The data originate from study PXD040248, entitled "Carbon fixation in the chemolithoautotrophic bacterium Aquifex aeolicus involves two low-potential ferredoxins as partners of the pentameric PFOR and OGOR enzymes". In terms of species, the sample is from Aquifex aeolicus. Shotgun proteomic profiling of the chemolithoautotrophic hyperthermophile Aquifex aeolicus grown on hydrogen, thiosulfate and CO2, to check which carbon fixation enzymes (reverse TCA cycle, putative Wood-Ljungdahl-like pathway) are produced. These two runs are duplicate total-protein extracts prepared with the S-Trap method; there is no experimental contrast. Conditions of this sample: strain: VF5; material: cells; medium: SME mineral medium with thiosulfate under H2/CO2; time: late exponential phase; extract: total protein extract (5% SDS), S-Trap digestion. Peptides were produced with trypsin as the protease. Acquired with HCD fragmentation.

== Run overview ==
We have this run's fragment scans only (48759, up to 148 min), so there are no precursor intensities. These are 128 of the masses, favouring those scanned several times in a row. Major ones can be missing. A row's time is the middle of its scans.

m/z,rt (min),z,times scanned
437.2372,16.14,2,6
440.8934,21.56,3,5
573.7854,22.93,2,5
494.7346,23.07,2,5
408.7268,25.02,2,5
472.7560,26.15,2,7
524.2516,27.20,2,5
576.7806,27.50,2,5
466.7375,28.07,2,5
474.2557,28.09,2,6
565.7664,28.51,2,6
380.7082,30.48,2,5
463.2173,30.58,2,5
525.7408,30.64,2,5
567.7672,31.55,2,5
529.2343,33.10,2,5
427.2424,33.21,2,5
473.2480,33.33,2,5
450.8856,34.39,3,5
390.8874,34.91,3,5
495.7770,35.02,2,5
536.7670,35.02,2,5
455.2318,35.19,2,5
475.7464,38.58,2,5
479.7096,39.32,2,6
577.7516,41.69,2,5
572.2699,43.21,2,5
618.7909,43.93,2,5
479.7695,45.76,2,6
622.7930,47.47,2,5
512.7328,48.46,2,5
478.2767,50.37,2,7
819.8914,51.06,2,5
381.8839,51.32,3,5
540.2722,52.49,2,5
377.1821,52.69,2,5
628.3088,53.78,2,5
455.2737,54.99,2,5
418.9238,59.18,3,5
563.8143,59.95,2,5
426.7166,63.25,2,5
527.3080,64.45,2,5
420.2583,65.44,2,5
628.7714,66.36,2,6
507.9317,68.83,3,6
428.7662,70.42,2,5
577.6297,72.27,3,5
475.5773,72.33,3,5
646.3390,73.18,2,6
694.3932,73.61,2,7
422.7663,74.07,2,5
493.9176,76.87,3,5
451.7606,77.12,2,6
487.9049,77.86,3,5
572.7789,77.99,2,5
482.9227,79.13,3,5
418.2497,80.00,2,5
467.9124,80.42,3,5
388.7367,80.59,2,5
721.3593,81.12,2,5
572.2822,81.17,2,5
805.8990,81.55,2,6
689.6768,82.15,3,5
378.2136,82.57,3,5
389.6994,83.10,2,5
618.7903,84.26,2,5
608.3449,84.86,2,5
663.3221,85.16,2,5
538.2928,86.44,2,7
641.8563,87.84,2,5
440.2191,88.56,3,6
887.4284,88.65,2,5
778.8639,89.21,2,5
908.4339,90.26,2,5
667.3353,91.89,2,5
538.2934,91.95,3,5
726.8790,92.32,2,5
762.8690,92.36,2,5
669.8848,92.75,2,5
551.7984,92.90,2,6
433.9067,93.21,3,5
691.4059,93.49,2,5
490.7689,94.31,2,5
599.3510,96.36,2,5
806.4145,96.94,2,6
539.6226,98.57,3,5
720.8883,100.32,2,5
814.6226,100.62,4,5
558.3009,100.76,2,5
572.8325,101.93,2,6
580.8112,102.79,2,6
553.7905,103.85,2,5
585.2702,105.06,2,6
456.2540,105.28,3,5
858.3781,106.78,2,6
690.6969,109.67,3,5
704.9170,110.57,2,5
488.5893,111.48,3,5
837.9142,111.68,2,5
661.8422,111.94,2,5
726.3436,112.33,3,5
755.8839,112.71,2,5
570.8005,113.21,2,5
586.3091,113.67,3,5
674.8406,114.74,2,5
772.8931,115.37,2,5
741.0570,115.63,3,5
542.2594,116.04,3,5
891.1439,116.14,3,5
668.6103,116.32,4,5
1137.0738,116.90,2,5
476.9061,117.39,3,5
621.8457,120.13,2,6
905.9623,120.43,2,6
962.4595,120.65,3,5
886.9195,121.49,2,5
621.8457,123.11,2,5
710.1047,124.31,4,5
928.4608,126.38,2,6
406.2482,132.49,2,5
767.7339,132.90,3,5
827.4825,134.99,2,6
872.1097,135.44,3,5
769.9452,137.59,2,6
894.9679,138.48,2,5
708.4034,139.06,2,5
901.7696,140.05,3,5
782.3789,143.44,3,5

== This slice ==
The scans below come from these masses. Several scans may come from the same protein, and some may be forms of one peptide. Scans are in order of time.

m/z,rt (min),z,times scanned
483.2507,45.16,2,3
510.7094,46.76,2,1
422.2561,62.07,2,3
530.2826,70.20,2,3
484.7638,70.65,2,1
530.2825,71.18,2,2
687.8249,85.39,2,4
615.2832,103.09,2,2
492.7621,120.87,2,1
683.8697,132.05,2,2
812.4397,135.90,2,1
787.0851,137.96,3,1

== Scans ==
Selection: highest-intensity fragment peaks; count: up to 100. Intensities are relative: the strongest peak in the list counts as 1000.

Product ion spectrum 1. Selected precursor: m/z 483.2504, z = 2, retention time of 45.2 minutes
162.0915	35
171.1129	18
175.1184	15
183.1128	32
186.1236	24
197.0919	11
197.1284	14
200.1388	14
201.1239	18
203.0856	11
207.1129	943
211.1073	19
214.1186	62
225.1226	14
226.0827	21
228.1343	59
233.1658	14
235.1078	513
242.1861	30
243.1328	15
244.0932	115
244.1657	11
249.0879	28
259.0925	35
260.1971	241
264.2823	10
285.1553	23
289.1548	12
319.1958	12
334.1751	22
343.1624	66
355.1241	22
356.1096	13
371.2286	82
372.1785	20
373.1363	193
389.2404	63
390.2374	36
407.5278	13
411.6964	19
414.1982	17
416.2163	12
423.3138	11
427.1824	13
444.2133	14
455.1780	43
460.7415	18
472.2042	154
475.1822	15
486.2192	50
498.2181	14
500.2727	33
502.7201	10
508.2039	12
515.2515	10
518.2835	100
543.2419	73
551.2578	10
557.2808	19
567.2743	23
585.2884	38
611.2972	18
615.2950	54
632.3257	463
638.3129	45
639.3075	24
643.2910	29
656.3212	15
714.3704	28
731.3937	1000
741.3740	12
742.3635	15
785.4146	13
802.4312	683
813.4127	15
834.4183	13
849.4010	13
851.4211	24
Assigned peaks:
y2	260.1971
y3	389.2404
y4	518.2835
y5	632.3257
y6	731.3937
y7	802.4312
b2	235.1078
b3	334.1751
y2-H2O	242.1861
y3-H2O	371.2286
y4-H2O	500.2727
y5-NH3	615.2950
y6-NH3	714.3704
a2	207.1129
int AV	171.1129
int VN-CO	186.1236
int VN	214.1186
int EI-H2O	225.1226
int NE-H2O	226.0827
int EI	243.1328
int NE	244.0932
int EE	259.0925
int AVN	285.1553
int VNE	343.1624
int NEE-H2O	355.1241
int EEI	372.1785
int NEE	373.1363
int AVNE	414.1982
int VNEE	472.2042
int NEEI	486.2192
Peptide call: YAVNEEIK
Chance of being right: 99%
Could also be: none close
Source protein: Ribonucleoside-diphosphate reductase subunit beta (nrdB, O67475)

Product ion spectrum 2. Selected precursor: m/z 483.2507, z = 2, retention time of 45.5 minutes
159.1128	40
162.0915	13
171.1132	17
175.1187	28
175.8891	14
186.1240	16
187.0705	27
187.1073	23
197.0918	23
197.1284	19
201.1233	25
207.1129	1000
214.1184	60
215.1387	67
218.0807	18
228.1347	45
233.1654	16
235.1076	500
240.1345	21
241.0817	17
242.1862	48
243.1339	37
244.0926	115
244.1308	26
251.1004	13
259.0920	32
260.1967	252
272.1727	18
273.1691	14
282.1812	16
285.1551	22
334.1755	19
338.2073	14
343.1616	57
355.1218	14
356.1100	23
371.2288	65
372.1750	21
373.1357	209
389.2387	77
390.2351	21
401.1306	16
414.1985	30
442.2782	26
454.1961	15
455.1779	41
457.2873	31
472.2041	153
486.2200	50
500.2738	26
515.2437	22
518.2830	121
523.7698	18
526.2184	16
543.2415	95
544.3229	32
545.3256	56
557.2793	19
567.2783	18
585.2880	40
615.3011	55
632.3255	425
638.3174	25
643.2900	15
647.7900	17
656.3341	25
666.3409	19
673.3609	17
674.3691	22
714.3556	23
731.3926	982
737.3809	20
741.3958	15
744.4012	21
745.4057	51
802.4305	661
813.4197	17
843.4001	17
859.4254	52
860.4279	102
Same precursor as scan 1 and at about the same time. The peaks in common include scan 1's b2, b3, y2, y3, y4, y5, y6 and y7.
Assigned peaks:
y2	260.1967
y3	389.2387
y4	518.2830
y5	632.3255
y6	731.3926
y7	802.4305
b2	235.1076
b3	334.1755
y2-H2O	242.1862
y3-H2O	371.2288
y4-H2O	500.2738
y5-NH3	615.3011
a2	207.1129
int AV	171.1132
int VN-CO	186.1240
int VN	214.1184
int EE-H2O	241.0817
int NE	244.0926
int EE	259.0920
int AVN	285.1551
int VNE	343.1616
int NEE-H2O	355.1218
int EEI	372.1750
int NEE	373.1357
int AVNE	414.1985
int VNEE	472.2041
int NEEI	486.2200
Peptide call: YAVNEEIK
Chance of being right: 99%
Could also be: none close
Source protein: Ribonucleoside-diphosphate reductase subunit beta (nrdB, O67475)
Probably co-isolated: IEGVSVDAESGKPR (3+, m/z 481.92): y1 175.1187, b2 243.1339, y2 272.1727, y4 457.2873, y5 544.3229, y6 673.3609, y7 744.4012, y8 859.4254

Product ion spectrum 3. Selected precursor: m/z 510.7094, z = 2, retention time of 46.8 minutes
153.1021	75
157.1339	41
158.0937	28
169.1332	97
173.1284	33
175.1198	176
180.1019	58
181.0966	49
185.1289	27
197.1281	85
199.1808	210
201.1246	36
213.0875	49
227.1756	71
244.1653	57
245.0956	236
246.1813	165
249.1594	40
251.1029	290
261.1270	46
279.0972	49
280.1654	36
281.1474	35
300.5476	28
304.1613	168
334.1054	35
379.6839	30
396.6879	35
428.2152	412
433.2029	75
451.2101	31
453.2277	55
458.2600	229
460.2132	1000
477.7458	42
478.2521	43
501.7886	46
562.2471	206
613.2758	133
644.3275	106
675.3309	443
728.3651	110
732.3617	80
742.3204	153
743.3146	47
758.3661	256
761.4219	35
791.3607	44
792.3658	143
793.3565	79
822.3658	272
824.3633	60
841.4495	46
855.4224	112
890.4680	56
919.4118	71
Assigned peaks:
y1	175.1198
y5	613.2758
y6	742.3204
b2	279.0972
y1-NH3	158.0937
y3-H2O	451.2101
a2	251.1029
Peptide call: DYEGSMYR
Chance of being right: 45%
Could also be: something unlisted 55%
Source protein: Ribonucleoside-diphosphate reductase subunit beta (nrdB, O67475), if the peptide is right
Probably co-isolated: VPM[+15.9949]IEEER (2+, m/z 509.75): b2 197.1281, y2 304.1613, y3 433.2029, y4 562.2471, y5 675.3309, y6 822.3658

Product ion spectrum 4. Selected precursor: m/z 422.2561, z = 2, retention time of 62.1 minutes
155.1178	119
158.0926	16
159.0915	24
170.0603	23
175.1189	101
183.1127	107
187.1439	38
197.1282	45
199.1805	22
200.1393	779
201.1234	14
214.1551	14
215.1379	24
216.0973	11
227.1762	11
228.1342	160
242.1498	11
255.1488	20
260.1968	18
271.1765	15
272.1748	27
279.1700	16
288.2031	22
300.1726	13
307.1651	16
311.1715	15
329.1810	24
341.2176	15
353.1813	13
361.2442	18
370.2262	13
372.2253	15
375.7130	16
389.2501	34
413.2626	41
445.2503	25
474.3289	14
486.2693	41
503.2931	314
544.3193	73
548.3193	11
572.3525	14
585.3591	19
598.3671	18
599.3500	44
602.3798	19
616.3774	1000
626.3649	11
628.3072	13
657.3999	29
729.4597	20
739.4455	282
Assigned peaks:
y1	175.1189
y2	288.2031
y3	389.2501
y4	503.2931
y5	616.3774
y6	729.4597
b2	228.1342
b3	341.2176
y1-NH3	158.0926
y2-NH3	271.1765
y3-NH3	372.2253
y4-NH3	486.2693
y5-H2O	598.3671
y5-NH3	599.3500
a2	200.1393
int TL-CO	187.1439
int TL-H2O	197.1282
int II-CO	199.1805
int TL	215.1379
int NT	216.0973
int II	227.1762
int INT-H2O	311.1715
int INT	329.1810
Peptide call: NIINTLR
Chance of being right: 99%
Could also be: none close
Source protein: Ribonucleoside-diphosphate reductase subunit beta (nrdB, O67475)

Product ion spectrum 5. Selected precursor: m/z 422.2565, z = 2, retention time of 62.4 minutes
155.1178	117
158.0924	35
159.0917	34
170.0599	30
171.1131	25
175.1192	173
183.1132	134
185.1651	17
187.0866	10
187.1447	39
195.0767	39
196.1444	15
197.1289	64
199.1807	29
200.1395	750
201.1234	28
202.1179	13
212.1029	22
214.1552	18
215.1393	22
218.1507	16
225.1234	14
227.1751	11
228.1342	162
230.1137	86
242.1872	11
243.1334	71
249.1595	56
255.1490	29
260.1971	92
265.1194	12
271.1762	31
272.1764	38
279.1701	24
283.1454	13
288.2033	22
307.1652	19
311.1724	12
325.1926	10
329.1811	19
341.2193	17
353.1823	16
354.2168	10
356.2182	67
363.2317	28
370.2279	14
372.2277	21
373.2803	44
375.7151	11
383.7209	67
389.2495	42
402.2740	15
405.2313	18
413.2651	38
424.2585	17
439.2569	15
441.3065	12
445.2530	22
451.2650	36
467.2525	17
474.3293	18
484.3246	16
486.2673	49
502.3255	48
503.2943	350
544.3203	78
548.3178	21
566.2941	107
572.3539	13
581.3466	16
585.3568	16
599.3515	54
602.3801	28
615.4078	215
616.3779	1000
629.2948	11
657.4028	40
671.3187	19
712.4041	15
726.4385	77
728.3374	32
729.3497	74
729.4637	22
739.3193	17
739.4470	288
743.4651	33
Same precursor as scan 4 and at about the same time. The peaks in common include that scan's b2, b3, y1, y2, y3, y4, y5 and y6.
Assigned peaks:
y1	175.1192
y2	288.2033
y3	389.2495
y4	503.2943
y5	616.3779
y6	729.4637
b2	228.1342
b3	341.2193
y1-NH3	158.0924
y2-NH3	271.1762
y3-NH3	372.2277
y4-NH3	486.2673
y5-NH3	599.3515
a2	200.1395
int TL-CO	187.1447
int TL-H2O	197.1289
int II-CO	199.1807
int TL	215.1393
int II	227.1751
int INT-H2O	311.1724
int INT	329.1811
Peptide call: NIINTLR
Chance of being right: 99%
Could also be: none close
Source protein: Ribonucleoside-diphosphate reductase subunit beta (nrdB, O67475)

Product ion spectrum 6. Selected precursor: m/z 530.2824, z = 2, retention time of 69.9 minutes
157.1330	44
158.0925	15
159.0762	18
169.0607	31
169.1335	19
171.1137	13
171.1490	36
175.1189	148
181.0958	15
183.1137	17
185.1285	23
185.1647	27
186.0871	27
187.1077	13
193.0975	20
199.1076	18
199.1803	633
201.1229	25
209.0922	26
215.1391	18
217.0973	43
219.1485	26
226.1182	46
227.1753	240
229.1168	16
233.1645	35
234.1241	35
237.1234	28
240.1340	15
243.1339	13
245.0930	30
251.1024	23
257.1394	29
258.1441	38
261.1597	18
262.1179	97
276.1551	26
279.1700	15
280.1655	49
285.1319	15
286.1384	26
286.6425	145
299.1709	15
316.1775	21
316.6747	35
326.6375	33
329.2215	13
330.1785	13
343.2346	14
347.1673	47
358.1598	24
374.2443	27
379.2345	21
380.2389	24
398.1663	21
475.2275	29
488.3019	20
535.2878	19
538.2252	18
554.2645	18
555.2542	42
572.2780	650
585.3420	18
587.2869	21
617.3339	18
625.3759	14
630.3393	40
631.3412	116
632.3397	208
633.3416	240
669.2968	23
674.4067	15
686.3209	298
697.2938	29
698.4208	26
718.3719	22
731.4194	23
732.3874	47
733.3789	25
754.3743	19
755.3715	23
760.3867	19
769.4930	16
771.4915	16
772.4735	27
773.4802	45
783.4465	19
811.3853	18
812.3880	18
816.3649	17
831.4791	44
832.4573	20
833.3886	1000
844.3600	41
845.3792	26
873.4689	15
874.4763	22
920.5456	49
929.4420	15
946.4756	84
Assigned peaks:
y1	175.1189
y3	347.1673
y4	475.2275
y5	572.2780
y5++	286.6425
y6	686.3209
y7	833.3886
y8	946.4756
b2	227.1753
b3	374.2443
b5	585.3420
y1-NH3	158.0925
y5-H2O	554.2645
y5-NH3	555.2542
y6-NH3	669.2968
y7-NH3	816.3649
y8-NH3	929.4420
a2	199.1803
int QG	186.0871
int PQ	226.1182
int IF-CO	233.1645
int FN-CO	234.1241
int IF	261.1597
int FN	262.1179
int PQGD	398.1663
Peptide call: LIFNPQGDR
Chance of being right: 99%
Could also be: none close
Source protein: Ribonucleoside-diphosphate reductase subunit beta (nrdB, O67475)

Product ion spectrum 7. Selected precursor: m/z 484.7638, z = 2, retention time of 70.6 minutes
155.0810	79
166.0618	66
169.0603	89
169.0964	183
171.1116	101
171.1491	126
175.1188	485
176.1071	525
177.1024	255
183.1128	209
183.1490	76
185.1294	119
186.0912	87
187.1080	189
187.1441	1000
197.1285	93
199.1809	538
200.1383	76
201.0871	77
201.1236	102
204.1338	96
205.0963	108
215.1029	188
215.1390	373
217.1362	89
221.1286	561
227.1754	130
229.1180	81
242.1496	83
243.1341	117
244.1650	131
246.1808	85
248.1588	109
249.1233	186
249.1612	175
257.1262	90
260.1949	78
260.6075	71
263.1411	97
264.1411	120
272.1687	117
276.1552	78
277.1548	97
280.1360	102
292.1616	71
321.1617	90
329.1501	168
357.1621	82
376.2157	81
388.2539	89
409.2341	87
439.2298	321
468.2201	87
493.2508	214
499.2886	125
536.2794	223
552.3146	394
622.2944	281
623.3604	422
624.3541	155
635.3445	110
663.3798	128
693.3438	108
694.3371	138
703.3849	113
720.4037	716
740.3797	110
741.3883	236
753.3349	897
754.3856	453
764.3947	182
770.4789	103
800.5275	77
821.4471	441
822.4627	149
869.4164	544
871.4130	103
Assigned peaks:
y2	260.1949
y3	388.2539
y5	663.3798
y6	720.4037
y7	821.4471
b2	249.1233
y4-NH3	499.2886
y6-NH3	703.3849
a2	221.1286
Peptide call: FTGFQQLK
Chance of being right: 99%
Could also be: none close
Source protein: Ribonucleoside-diphosphate reductase subunit beta (nrdB, O67475)
Probably co-isolated: VDMALTYR (2+, m/z 484.75): y1 175.1188, b2 215.1029, y3 439.2298, y4 552.3146, y6 754.3856, y7 869.4164

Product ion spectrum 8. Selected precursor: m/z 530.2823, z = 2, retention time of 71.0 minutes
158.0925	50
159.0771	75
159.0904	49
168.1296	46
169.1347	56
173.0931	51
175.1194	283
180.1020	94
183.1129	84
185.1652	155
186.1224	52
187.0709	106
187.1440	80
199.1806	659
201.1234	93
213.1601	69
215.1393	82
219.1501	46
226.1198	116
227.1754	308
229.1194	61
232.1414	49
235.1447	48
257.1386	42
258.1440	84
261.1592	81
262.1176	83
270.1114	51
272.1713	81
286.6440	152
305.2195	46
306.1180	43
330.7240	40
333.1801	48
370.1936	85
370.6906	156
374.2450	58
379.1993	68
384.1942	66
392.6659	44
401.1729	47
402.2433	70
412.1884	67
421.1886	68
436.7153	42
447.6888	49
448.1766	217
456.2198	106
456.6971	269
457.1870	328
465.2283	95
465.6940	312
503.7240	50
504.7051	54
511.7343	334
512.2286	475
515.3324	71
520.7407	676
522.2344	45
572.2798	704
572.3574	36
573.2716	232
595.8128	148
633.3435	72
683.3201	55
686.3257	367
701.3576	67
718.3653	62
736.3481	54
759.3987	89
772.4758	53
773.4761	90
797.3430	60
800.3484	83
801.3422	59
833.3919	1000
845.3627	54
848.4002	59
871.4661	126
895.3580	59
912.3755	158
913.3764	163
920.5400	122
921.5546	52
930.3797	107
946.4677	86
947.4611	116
The same precursor as scan 6. Recurring here: that scan's b2, b3, y1, y5, y5++, y6, y7 and y8.
Assigned peaks:
y1	175.1194
y5	572.2798
y5++	286.6440
y6	686.3257
y7	833.3919
y8	946.4677
b2	227.1754
b3	374.2450
y1-NH3	158.0925
y8-NH3++	465.2283
a2	199.1806
Peptide call: LIFNPQGDR
Chance of being right: 99%
Could also be: none close
Source protein: Ribonucleoside-diphosphate reductase subunit beta (nrdB, O67475)

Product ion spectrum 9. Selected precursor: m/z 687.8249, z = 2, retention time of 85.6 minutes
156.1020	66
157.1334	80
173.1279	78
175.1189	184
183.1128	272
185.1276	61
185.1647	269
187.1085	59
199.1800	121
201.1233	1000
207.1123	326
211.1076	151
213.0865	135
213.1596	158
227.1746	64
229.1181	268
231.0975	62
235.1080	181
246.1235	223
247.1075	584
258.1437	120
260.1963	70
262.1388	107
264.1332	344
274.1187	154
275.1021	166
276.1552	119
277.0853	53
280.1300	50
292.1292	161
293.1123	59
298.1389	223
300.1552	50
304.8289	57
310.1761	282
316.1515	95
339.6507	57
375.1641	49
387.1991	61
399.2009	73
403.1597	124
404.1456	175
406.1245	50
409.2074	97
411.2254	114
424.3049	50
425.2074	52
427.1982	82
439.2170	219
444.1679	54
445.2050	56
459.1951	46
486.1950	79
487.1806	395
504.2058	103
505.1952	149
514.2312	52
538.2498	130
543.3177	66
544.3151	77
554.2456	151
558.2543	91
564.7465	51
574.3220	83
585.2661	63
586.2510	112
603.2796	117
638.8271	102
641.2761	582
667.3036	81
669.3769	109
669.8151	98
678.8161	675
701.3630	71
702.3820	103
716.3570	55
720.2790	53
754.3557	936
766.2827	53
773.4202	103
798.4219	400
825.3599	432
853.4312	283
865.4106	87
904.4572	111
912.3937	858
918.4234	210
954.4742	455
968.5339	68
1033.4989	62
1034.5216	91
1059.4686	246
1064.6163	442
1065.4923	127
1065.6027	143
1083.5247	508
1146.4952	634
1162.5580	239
Assigned peaks:
y2	276.1552
y3	439.2170
y4	554.2456
y5	641.2761
y6	754.3557
y7	853.4312
y8	954.4742
y9	1083.5247
b2	292.1292
y2-H2O	258.1437
b2-H2O	274.1187
b2-NH3	275.1021
b3-H2O	403.1597
b3-NH3	404.1456
b4-H2O	504.2058
b4-NH3	505.1952
b5-H2O	603.2796
b6-H2O	716.3570
b8-H2O	918.4234
a2	264.1332
precursor-H2O++	678.8161
Peptide call: QYETVLSDYEK
Chance of being right: 99%
Could also be: none close
Source protein: Ribonucleoside-diphosphate reductase subunit beta (nrdB, O67475)
Probably co-isolated: EVSFSASEEFDK (2+, m/z 687.80): b2 229.1181, y2 262.1388, b3 316.1515, y3 409.2074, y4 538.2498, y7 825.3599, y8 912.3937, y9 1059.4686, y10 1146.4952

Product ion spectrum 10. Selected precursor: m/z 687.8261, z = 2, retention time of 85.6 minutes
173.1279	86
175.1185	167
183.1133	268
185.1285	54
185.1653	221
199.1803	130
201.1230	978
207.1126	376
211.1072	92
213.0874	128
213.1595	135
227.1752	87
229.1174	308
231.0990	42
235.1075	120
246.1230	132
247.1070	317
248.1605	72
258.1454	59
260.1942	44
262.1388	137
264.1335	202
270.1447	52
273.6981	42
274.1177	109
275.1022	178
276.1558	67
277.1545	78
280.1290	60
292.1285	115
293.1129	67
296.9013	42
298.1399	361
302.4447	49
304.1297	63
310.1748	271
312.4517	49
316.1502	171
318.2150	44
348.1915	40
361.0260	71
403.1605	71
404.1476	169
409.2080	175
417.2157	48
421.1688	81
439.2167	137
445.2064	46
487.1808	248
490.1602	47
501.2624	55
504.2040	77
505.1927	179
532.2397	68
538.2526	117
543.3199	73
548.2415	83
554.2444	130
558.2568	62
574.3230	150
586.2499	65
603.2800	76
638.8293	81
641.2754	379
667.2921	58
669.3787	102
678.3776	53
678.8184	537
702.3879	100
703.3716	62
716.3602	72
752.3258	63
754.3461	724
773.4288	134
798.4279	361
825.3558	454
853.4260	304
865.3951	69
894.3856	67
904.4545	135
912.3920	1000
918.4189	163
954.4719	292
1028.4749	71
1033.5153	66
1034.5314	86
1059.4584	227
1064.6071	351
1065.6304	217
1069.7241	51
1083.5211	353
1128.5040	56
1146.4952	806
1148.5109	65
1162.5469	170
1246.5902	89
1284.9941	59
The same precursor as scan 9 and at about the same time. Shared peaks include scan 9's b2, y2, y3, y4, y5, y7, y8 and y9.
Assigned peaks:
y2	276.1558
y3	439.2167
y4	554.2444
y5	641.2754
y7	853.4260
y8	954.4719
y9	1083.5211
y10	1246.5902
b2	292.1285
b3	421.1688
y2-H2O	258.1454
b2-H2O	274.1177
b2-NH3	275.1022
b3-H2O	403.1605
b3-NH3	404.1476
b4-H2O	504.2040
b4-NH3	505.1927
b5-H2O	603.2800
b6-H2O	716.3602
b8-H2O	918.4189
a2	264.1335
precursor-H2O++	678.8184
Peptide call: QYETVLSDYEK
Chance of being right: 99%
Could also be: none close
Source protein: Ribonucleoside-diphosphate reductase subunit beta (nrdB, O67475)
Probably co-isolated: EVSFSASEEFDK (2+, m/z 687.80): b2 229.1174, y2 262.1388, b3 316.1502, y3 409.2080, y4 538.2526, y5 667.2921, y7 825.3558, y8 912.3920, y9 1059.4584, y10 1146.4952

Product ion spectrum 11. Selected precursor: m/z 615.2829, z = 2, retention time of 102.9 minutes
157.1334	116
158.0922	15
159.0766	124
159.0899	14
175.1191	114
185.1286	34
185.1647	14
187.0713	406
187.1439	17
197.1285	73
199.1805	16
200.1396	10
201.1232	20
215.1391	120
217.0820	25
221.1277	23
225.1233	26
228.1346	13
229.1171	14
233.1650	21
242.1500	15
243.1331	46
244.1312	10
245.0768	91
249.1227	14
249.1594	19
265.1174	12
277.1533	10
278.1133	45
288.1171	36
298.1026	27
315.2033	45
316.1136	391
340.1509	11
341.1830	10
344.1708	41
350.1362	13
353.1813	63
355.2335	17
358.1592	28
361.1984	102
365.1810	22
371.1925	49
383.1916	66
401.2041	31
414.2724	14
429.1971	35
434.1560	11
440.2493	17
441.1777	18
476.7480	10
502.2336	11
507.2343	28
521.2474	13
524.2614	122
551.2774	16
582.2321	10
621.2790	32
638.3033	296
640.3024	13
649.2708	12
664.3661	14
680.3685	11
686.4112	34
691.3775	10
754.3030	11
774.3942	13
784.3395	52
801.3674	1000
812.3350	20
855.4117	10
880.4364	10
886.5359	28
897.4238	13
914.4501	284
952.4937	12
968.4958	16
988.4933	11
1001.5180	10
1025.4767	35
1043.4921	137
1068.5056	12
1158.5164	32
Assigned peaks:
y1	175.1191
y2	361.1984
y3	524.2614
y4	638.3033
y5	801.3674
y6	914.4501
y7	1043.4921
y8	1158.5164
b2	187.0713
b3	316.1136
b4	429.1971
y1-NH3	158.0922
y2-NH3	344.1708
y3-NH3	507.2343
y4-NH3	621.2790
y5-NH3	784.3395
y6-NH3	897.4238
y7-H2O	1025.4767
b3-H2O	298.1026
a2	159.0766
a3	288.1171
a4	401.2041
int EI-CO	215.1391
int DE-CO	217.0820
int EI-H2O	225.1233
int EI	243.1331
int DE	245.0768
int IY-CO	249.1594
int IY	277.1533
int YN	278.1133
int DEI-H2O	340.1509
int DEI	358.1592
int YNY	441.1777
immonium W	159.0899
Peptide call: ADEIYNYWR
Chance of being right: 99%
Could also be: none close
Source protein: Ribonucleoside-diphosphate reductase subunit beta (nrdB, O67475)

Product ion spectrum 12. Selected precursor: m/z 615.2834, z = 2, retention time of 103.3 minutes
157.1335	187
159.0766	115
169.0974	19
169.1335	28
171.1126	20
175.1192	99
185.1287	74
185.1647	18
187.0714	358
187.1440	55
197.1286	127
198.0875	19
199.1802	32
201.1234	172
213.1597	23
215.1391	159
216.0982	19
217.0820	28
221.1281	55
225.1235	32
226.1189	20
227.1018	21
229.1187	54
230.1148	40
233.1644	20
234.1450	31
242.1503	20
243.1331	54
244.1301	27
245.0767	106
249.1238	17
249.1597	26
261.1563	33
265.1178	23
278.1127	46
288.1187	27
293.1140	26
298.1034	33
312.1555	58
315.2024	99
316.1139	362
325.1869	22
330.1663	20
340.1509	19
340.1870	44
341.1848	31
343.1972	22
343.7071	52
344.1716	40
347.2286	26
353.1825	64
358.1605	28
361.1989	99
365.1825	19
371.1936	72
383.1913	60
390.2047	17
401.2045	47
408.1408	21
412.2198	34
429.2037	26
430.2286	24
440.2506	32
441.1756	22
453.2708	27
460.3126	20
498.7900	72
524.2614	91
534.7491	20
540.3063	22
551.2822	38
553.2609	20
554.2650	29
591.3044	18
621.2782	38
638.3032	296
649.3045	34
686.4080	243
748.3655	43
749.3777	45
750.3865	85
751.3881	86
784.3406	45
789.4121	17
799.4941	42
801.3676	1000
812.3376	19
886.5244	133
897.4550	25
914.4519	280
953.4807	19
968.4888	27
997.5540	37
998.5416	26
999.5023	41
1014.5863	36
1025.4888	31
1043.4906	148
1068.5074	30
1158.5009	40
Same precursor as scan 11 and at about the same time. Recurring here: scan 11's b3, y1, y2, y3, y4, y5, y6 and y7.
Assigned peaks:
y1	175.1192
y2	361.1989
y3	524.2614
y4	638.3032
y5	801.3676
y6	914.4519
y7	1043.4906
b2	187.0714
b3	316.1139
y2-NH3	344.1716
y4-NH3	621.2782
y5-NH3	784.3406
y7-H2O	1025.4888
b3-H2O	298.1034
a2	159.0766
a3	288.1187
int EI-CO	215.1391
int DE-CO	217.0820
int EI-H2O	225.1235
int EI	243.1331
int DE	245.0767
int YN	278.1127
int DEI-H2O	340.1509
int DEI	358.1605
int YNY	441.1756
int IYNY	554.2650
Peptide call: ADEIYNYWR
Chance of being right: 99%
Could also be: none close
Source protein: Ribonucleoside-diphosphate reductase subunit beta (nrdB, O67475)

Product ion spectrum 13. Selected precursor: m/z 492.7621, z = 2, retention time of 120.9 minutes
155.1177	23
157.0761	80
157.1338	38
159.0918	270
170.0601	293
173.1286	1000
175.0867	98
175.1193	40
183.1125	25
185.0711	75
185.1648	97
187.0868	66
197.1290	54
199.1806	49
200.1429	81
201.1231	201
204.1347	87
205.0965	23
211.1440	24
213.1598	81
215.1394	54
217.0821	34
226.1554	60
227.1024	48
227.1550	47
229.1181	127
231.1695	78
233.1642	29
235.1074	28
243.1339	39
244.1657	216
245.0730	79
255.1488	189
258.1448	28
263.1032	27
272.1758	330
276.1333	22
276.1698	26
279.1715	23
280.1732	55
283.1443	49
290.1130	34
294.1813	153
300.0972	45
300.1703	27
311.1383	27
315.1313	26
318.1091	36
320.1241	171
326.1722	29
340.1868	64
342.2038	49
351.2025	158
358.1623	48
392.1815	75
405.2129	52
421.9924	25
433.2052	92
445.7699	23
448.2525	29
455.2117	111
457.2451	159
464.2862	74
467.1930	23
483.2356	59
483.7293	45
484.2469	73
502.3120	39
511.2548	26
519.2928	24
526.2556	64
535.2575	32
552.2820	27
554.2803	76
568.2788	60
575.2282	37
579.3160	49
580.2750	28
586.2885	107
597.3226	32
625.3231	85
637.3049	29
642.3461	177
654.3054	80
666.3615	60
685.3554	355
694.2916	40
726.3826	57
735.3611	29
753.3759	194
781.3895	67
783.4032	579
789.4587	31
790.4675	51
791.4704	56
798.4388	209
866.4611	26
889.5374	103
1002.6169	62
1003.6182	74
Assigned peaks:
y2	294.1813
y3	457.2451
y4	586.2885
y5	685.3554
y6	798.4388
b2	300.1703
y2-H2O	276.1698
y4-H2O	568.2788
a2	272.1758
precursor-NH3++	484.2469
immonium W	159.0918
Peptide call: WIVEYFK
Chance of being right: 99%
Could also be: none close
Source protein: Ribonucleoside-diphosphate reductase subunit beta (nrdB, O67475)

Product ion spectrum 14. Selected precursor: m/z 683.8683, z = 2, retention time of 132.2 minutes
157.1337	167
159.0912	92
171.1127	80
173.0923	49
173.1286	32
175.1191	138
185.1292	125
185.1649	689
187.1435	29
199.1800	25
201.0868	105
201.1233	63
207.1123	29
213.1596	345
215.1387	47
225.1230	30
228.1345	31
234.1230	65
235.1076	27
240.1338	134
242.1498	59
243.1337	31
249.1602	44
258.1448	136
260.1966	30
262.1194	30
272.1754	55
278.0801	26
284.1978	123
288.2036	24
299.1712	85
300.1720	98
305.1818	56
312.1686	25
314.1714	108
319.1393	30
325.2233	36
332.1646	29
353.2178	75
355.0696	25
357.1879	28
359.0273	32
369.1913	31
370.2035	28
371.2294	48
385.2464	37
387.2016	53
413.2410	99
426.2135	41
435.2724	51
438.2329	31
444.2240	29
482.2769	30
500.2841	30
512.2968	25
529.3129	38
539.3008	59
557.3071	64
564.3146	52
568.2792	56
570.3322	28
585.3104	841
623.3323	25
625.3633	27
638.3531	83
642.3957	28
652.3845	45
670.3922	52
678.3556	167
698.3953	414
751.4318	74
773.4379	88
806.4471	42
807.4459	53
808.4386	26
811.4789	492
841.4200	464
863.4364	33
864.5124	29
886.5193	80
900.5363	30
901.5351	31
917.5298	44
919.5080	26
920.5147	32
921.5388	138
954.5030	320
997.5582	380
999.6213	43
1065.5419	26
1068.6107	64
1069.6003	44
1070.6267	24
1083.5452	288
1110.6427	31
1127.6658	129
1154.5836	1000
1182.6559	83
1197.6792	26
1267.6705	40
Assigned peaks:
y1	175.1191
y2	288.2036
y3	435.2724
y4	564.3146
y5	678.3556
y6	841.4200
y7	954.5030
y8	1083.5452
y9	1154.5836
y10	1267.6705
b2	213.1596
b3	284.1978
b4	413.2410
y8-H2O	1065.5419
a2	185.1649
a4	385.2464
int IAE	314.1714
Peptide call: VIAELYNEFIR
Chance of being right: 90%
Could also be: none close
Source protein: Ribonucleoside-diphosphate reductase subunit beta (nrdB, O67475)
Probably co-isolated: GLSLWLLPANQR (2+, m/z 684.40): b2 171.1127, b3 258.1448, b4 371.2294, b5 557.3071, y5 585.3104, b6 670.3922, y6 698.3953, y7 811.4789, y8 997.5582, y9 1110.6427, y10 1197.6792

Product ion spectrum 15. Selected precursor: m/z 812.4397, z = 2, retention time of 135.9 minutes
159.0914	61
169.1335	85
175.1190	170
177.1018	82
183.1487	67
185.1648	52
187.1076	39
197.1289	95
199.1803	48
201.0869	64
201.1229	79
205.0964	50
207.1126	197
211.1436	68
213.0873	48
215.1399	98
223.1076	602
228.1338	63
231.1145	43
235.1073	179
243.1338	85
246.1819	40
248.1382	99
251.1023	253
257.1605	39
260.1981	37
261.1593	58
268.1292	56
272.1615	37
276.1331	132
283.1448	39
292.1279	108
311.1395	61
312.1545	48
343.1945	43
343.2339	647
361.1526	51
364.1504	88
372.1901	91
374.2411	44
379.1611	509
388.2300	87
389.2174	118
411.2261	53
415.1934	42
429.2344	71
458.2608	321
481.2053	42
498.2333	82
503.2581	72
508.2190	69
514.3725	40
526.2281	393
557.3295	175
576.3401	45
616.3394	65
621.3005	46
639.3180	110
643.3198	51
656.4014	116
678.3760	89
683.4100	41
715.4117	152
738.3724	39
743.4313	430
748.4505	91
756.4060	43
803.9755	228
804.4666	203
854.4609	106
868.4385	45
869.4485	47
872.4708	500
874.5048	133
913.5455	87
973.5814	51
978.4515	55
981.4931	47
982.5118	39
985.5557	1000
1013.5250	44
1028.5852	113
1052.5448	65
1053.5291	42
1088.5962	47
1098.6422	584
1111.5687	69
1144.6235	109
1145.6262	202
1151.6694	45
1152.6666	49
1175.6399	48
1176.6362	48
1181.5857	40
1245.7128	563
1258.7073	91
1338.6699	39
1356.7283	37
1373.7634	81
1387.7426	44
Assigned peaks:
y2	246.1819
y3	343.2339
y4	458.2608
y5	557.3295
y6	656.4014
y7	743.4313
y8	872.4708
y9	985.5557
y10	1098.6422
y11	1245.7128
y12	1373.7634
b2	251.1023
b3	379.1611
b4	526.2281
b5	639.3180
y8-H2O	854.4609
y12-NH3	1356.7283
y12-H2O++	678.3760
b3-H2O	361.1526
b4-H2O	508.2190
b5-H2O	621.3005
a2	223.1076
a4	498.2333
int PV-CO	169.1335
int SV	187.1076
int PV	197.1289
int DP	213.0873
int LE-CO	215.1399
int LE	243.1338
int QF-CO	248.1382
int FI	261.1593
int QF	276.1331
int YQ	292.1279
int VDP	312.1545
int FIL	374.2411
int QFI	389.2174
int VVDP	411.2261
int LESV	429.2344
Peptide call: SYQFILESVVDPVK
Chance of being right: 90%
Could also be: none close
Source protein: Ribonucleoside-diphosphate reductase subunit beta (nrdB, O67475)

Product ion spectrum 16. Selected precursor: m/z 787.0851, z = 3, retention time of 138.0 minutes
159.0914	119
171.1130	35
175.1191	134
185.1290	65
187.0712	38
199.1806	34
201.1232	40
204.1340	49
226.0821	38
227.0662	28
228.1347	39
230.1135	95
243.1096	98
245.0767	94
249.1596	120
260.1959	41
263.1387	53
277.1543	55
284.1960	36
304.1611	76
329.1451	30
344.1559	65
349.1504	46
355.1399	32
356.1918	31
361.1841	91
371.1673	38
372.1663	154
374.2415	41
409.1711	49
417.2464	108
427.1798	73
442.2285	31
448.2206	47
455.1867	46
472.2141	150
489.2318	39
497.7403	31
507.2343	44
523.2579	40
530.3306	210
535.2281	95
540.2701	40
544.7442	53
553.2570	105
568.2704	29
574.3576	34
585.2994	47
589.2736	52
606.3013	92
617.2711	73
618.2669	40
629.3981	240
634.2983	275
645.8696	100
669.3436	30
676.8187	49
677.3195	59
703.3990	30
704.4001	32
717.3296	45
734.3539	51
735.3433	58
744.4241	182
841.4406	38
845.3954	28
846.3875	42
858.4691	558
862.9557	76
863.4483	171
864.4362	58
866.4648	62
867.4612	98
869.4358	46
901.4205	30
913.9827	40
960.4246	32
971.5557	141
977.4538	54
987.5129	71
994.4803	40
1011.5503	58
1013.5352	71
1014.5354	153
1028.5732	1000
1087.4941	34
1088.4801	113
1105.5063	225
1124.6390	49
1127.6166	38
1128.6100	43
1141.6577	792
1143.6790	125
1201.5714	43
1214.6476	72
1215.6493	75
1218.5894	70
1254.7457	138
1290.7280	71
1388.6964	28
Assigned peaks:
y1	175.1191
y2	304.1611
y3	417.2464
y4	530.3306
y5	629.3981
y6	744.4241
y7	858.4691
y8	971.5557
y9	1028.5732
y10	1141.6577
y11	1254.7457
b3	372.1663
b4	535.2281
b5	634.2983
b6	735.3433
b8	977.4538
b9	1105.5063
b10	1218.5894
b12	1388.6964
y7-NH3	841.4406
y9-NH3	1011.5503
y10-NH3	1124.6390
b3-NH3	355.1399
b5-NH3	617.2711
b6-H2O	717.3296
b7-H2O	845.3954
b8-NH3	960.4246
b9-H2O	1087.4941
b9-NH3	1088.4801
b10-NH3	1201.5714
a4	507.2343
a5	606.3013
int LG	171.1130
int VT	201.1232
int IN	228.1347
int TQ	230.1135
int QN	243.1096
int YV	263.1387
int ILG	284.1960
int NDV	329.1451
int TQN	344.1559
int GQY	349.1504
int NQI	356.1918
int QNQ	371.1673
int INDV	442.2285
int GQYV	448.2206
int TQNQ	472.2141
immonium W	159.0914
Peptide call: WGQYVTQNQILGINDVLIER
Chance of being right: 99%
Could also be: none close
Source protein: Ribonucleoside-diphosphate reductase subunit beta (nrdB, O67475)
Probably co-isolated: EDISLFYESLGIGK (2+, m/z 785.90): y2 204.1340, b2 245.0767, y4 374.2415, y6 574.3576, y7 703.3990, y8 866.4648, y9 1013.5352

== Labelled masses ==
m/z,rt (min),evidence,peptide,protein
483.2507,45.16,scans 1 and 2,YAVNEEIK,nrdB
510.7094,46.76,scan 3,DYEGSMYR (only a guess),"nrdB, if the peptide is right"
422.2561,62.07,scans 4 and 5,NIINTLR,nrdB
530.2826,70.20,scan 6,LIFNPQGDR,nrdB
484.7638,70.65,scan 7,FTGFQQLK,nrdB
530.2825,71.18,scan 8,LIFNPQGDR,nrdB
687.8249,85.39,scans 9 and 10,QYETVLSDYEK,nrdB
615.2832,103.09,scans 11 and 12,ADEIYNYWR,nrdB
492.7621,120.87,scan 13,WIVEYFK,nrdB
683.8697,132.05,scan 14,VIAELYNEFIR,nrdB
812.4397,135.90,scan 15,SYQFILESVVDPVK,nrdB
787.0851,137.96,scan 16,WGQYVTQNQILGINDVLIER,nrdB

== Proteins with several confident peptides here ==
- Scans 1, 2, 4, 5, 6, 7, 8, 9, 10, 11, 12, 13, 14, 15 and 16: 10 peptides of Ribonucleoside-diphosphate reductase subunit beta (nrdB, O67475). These scans cover residues 13-21, 73-83, 133-155, 166-176, 388-395, 583-589 and 603-637 of its 696 residues. Scan 3 may belong here too.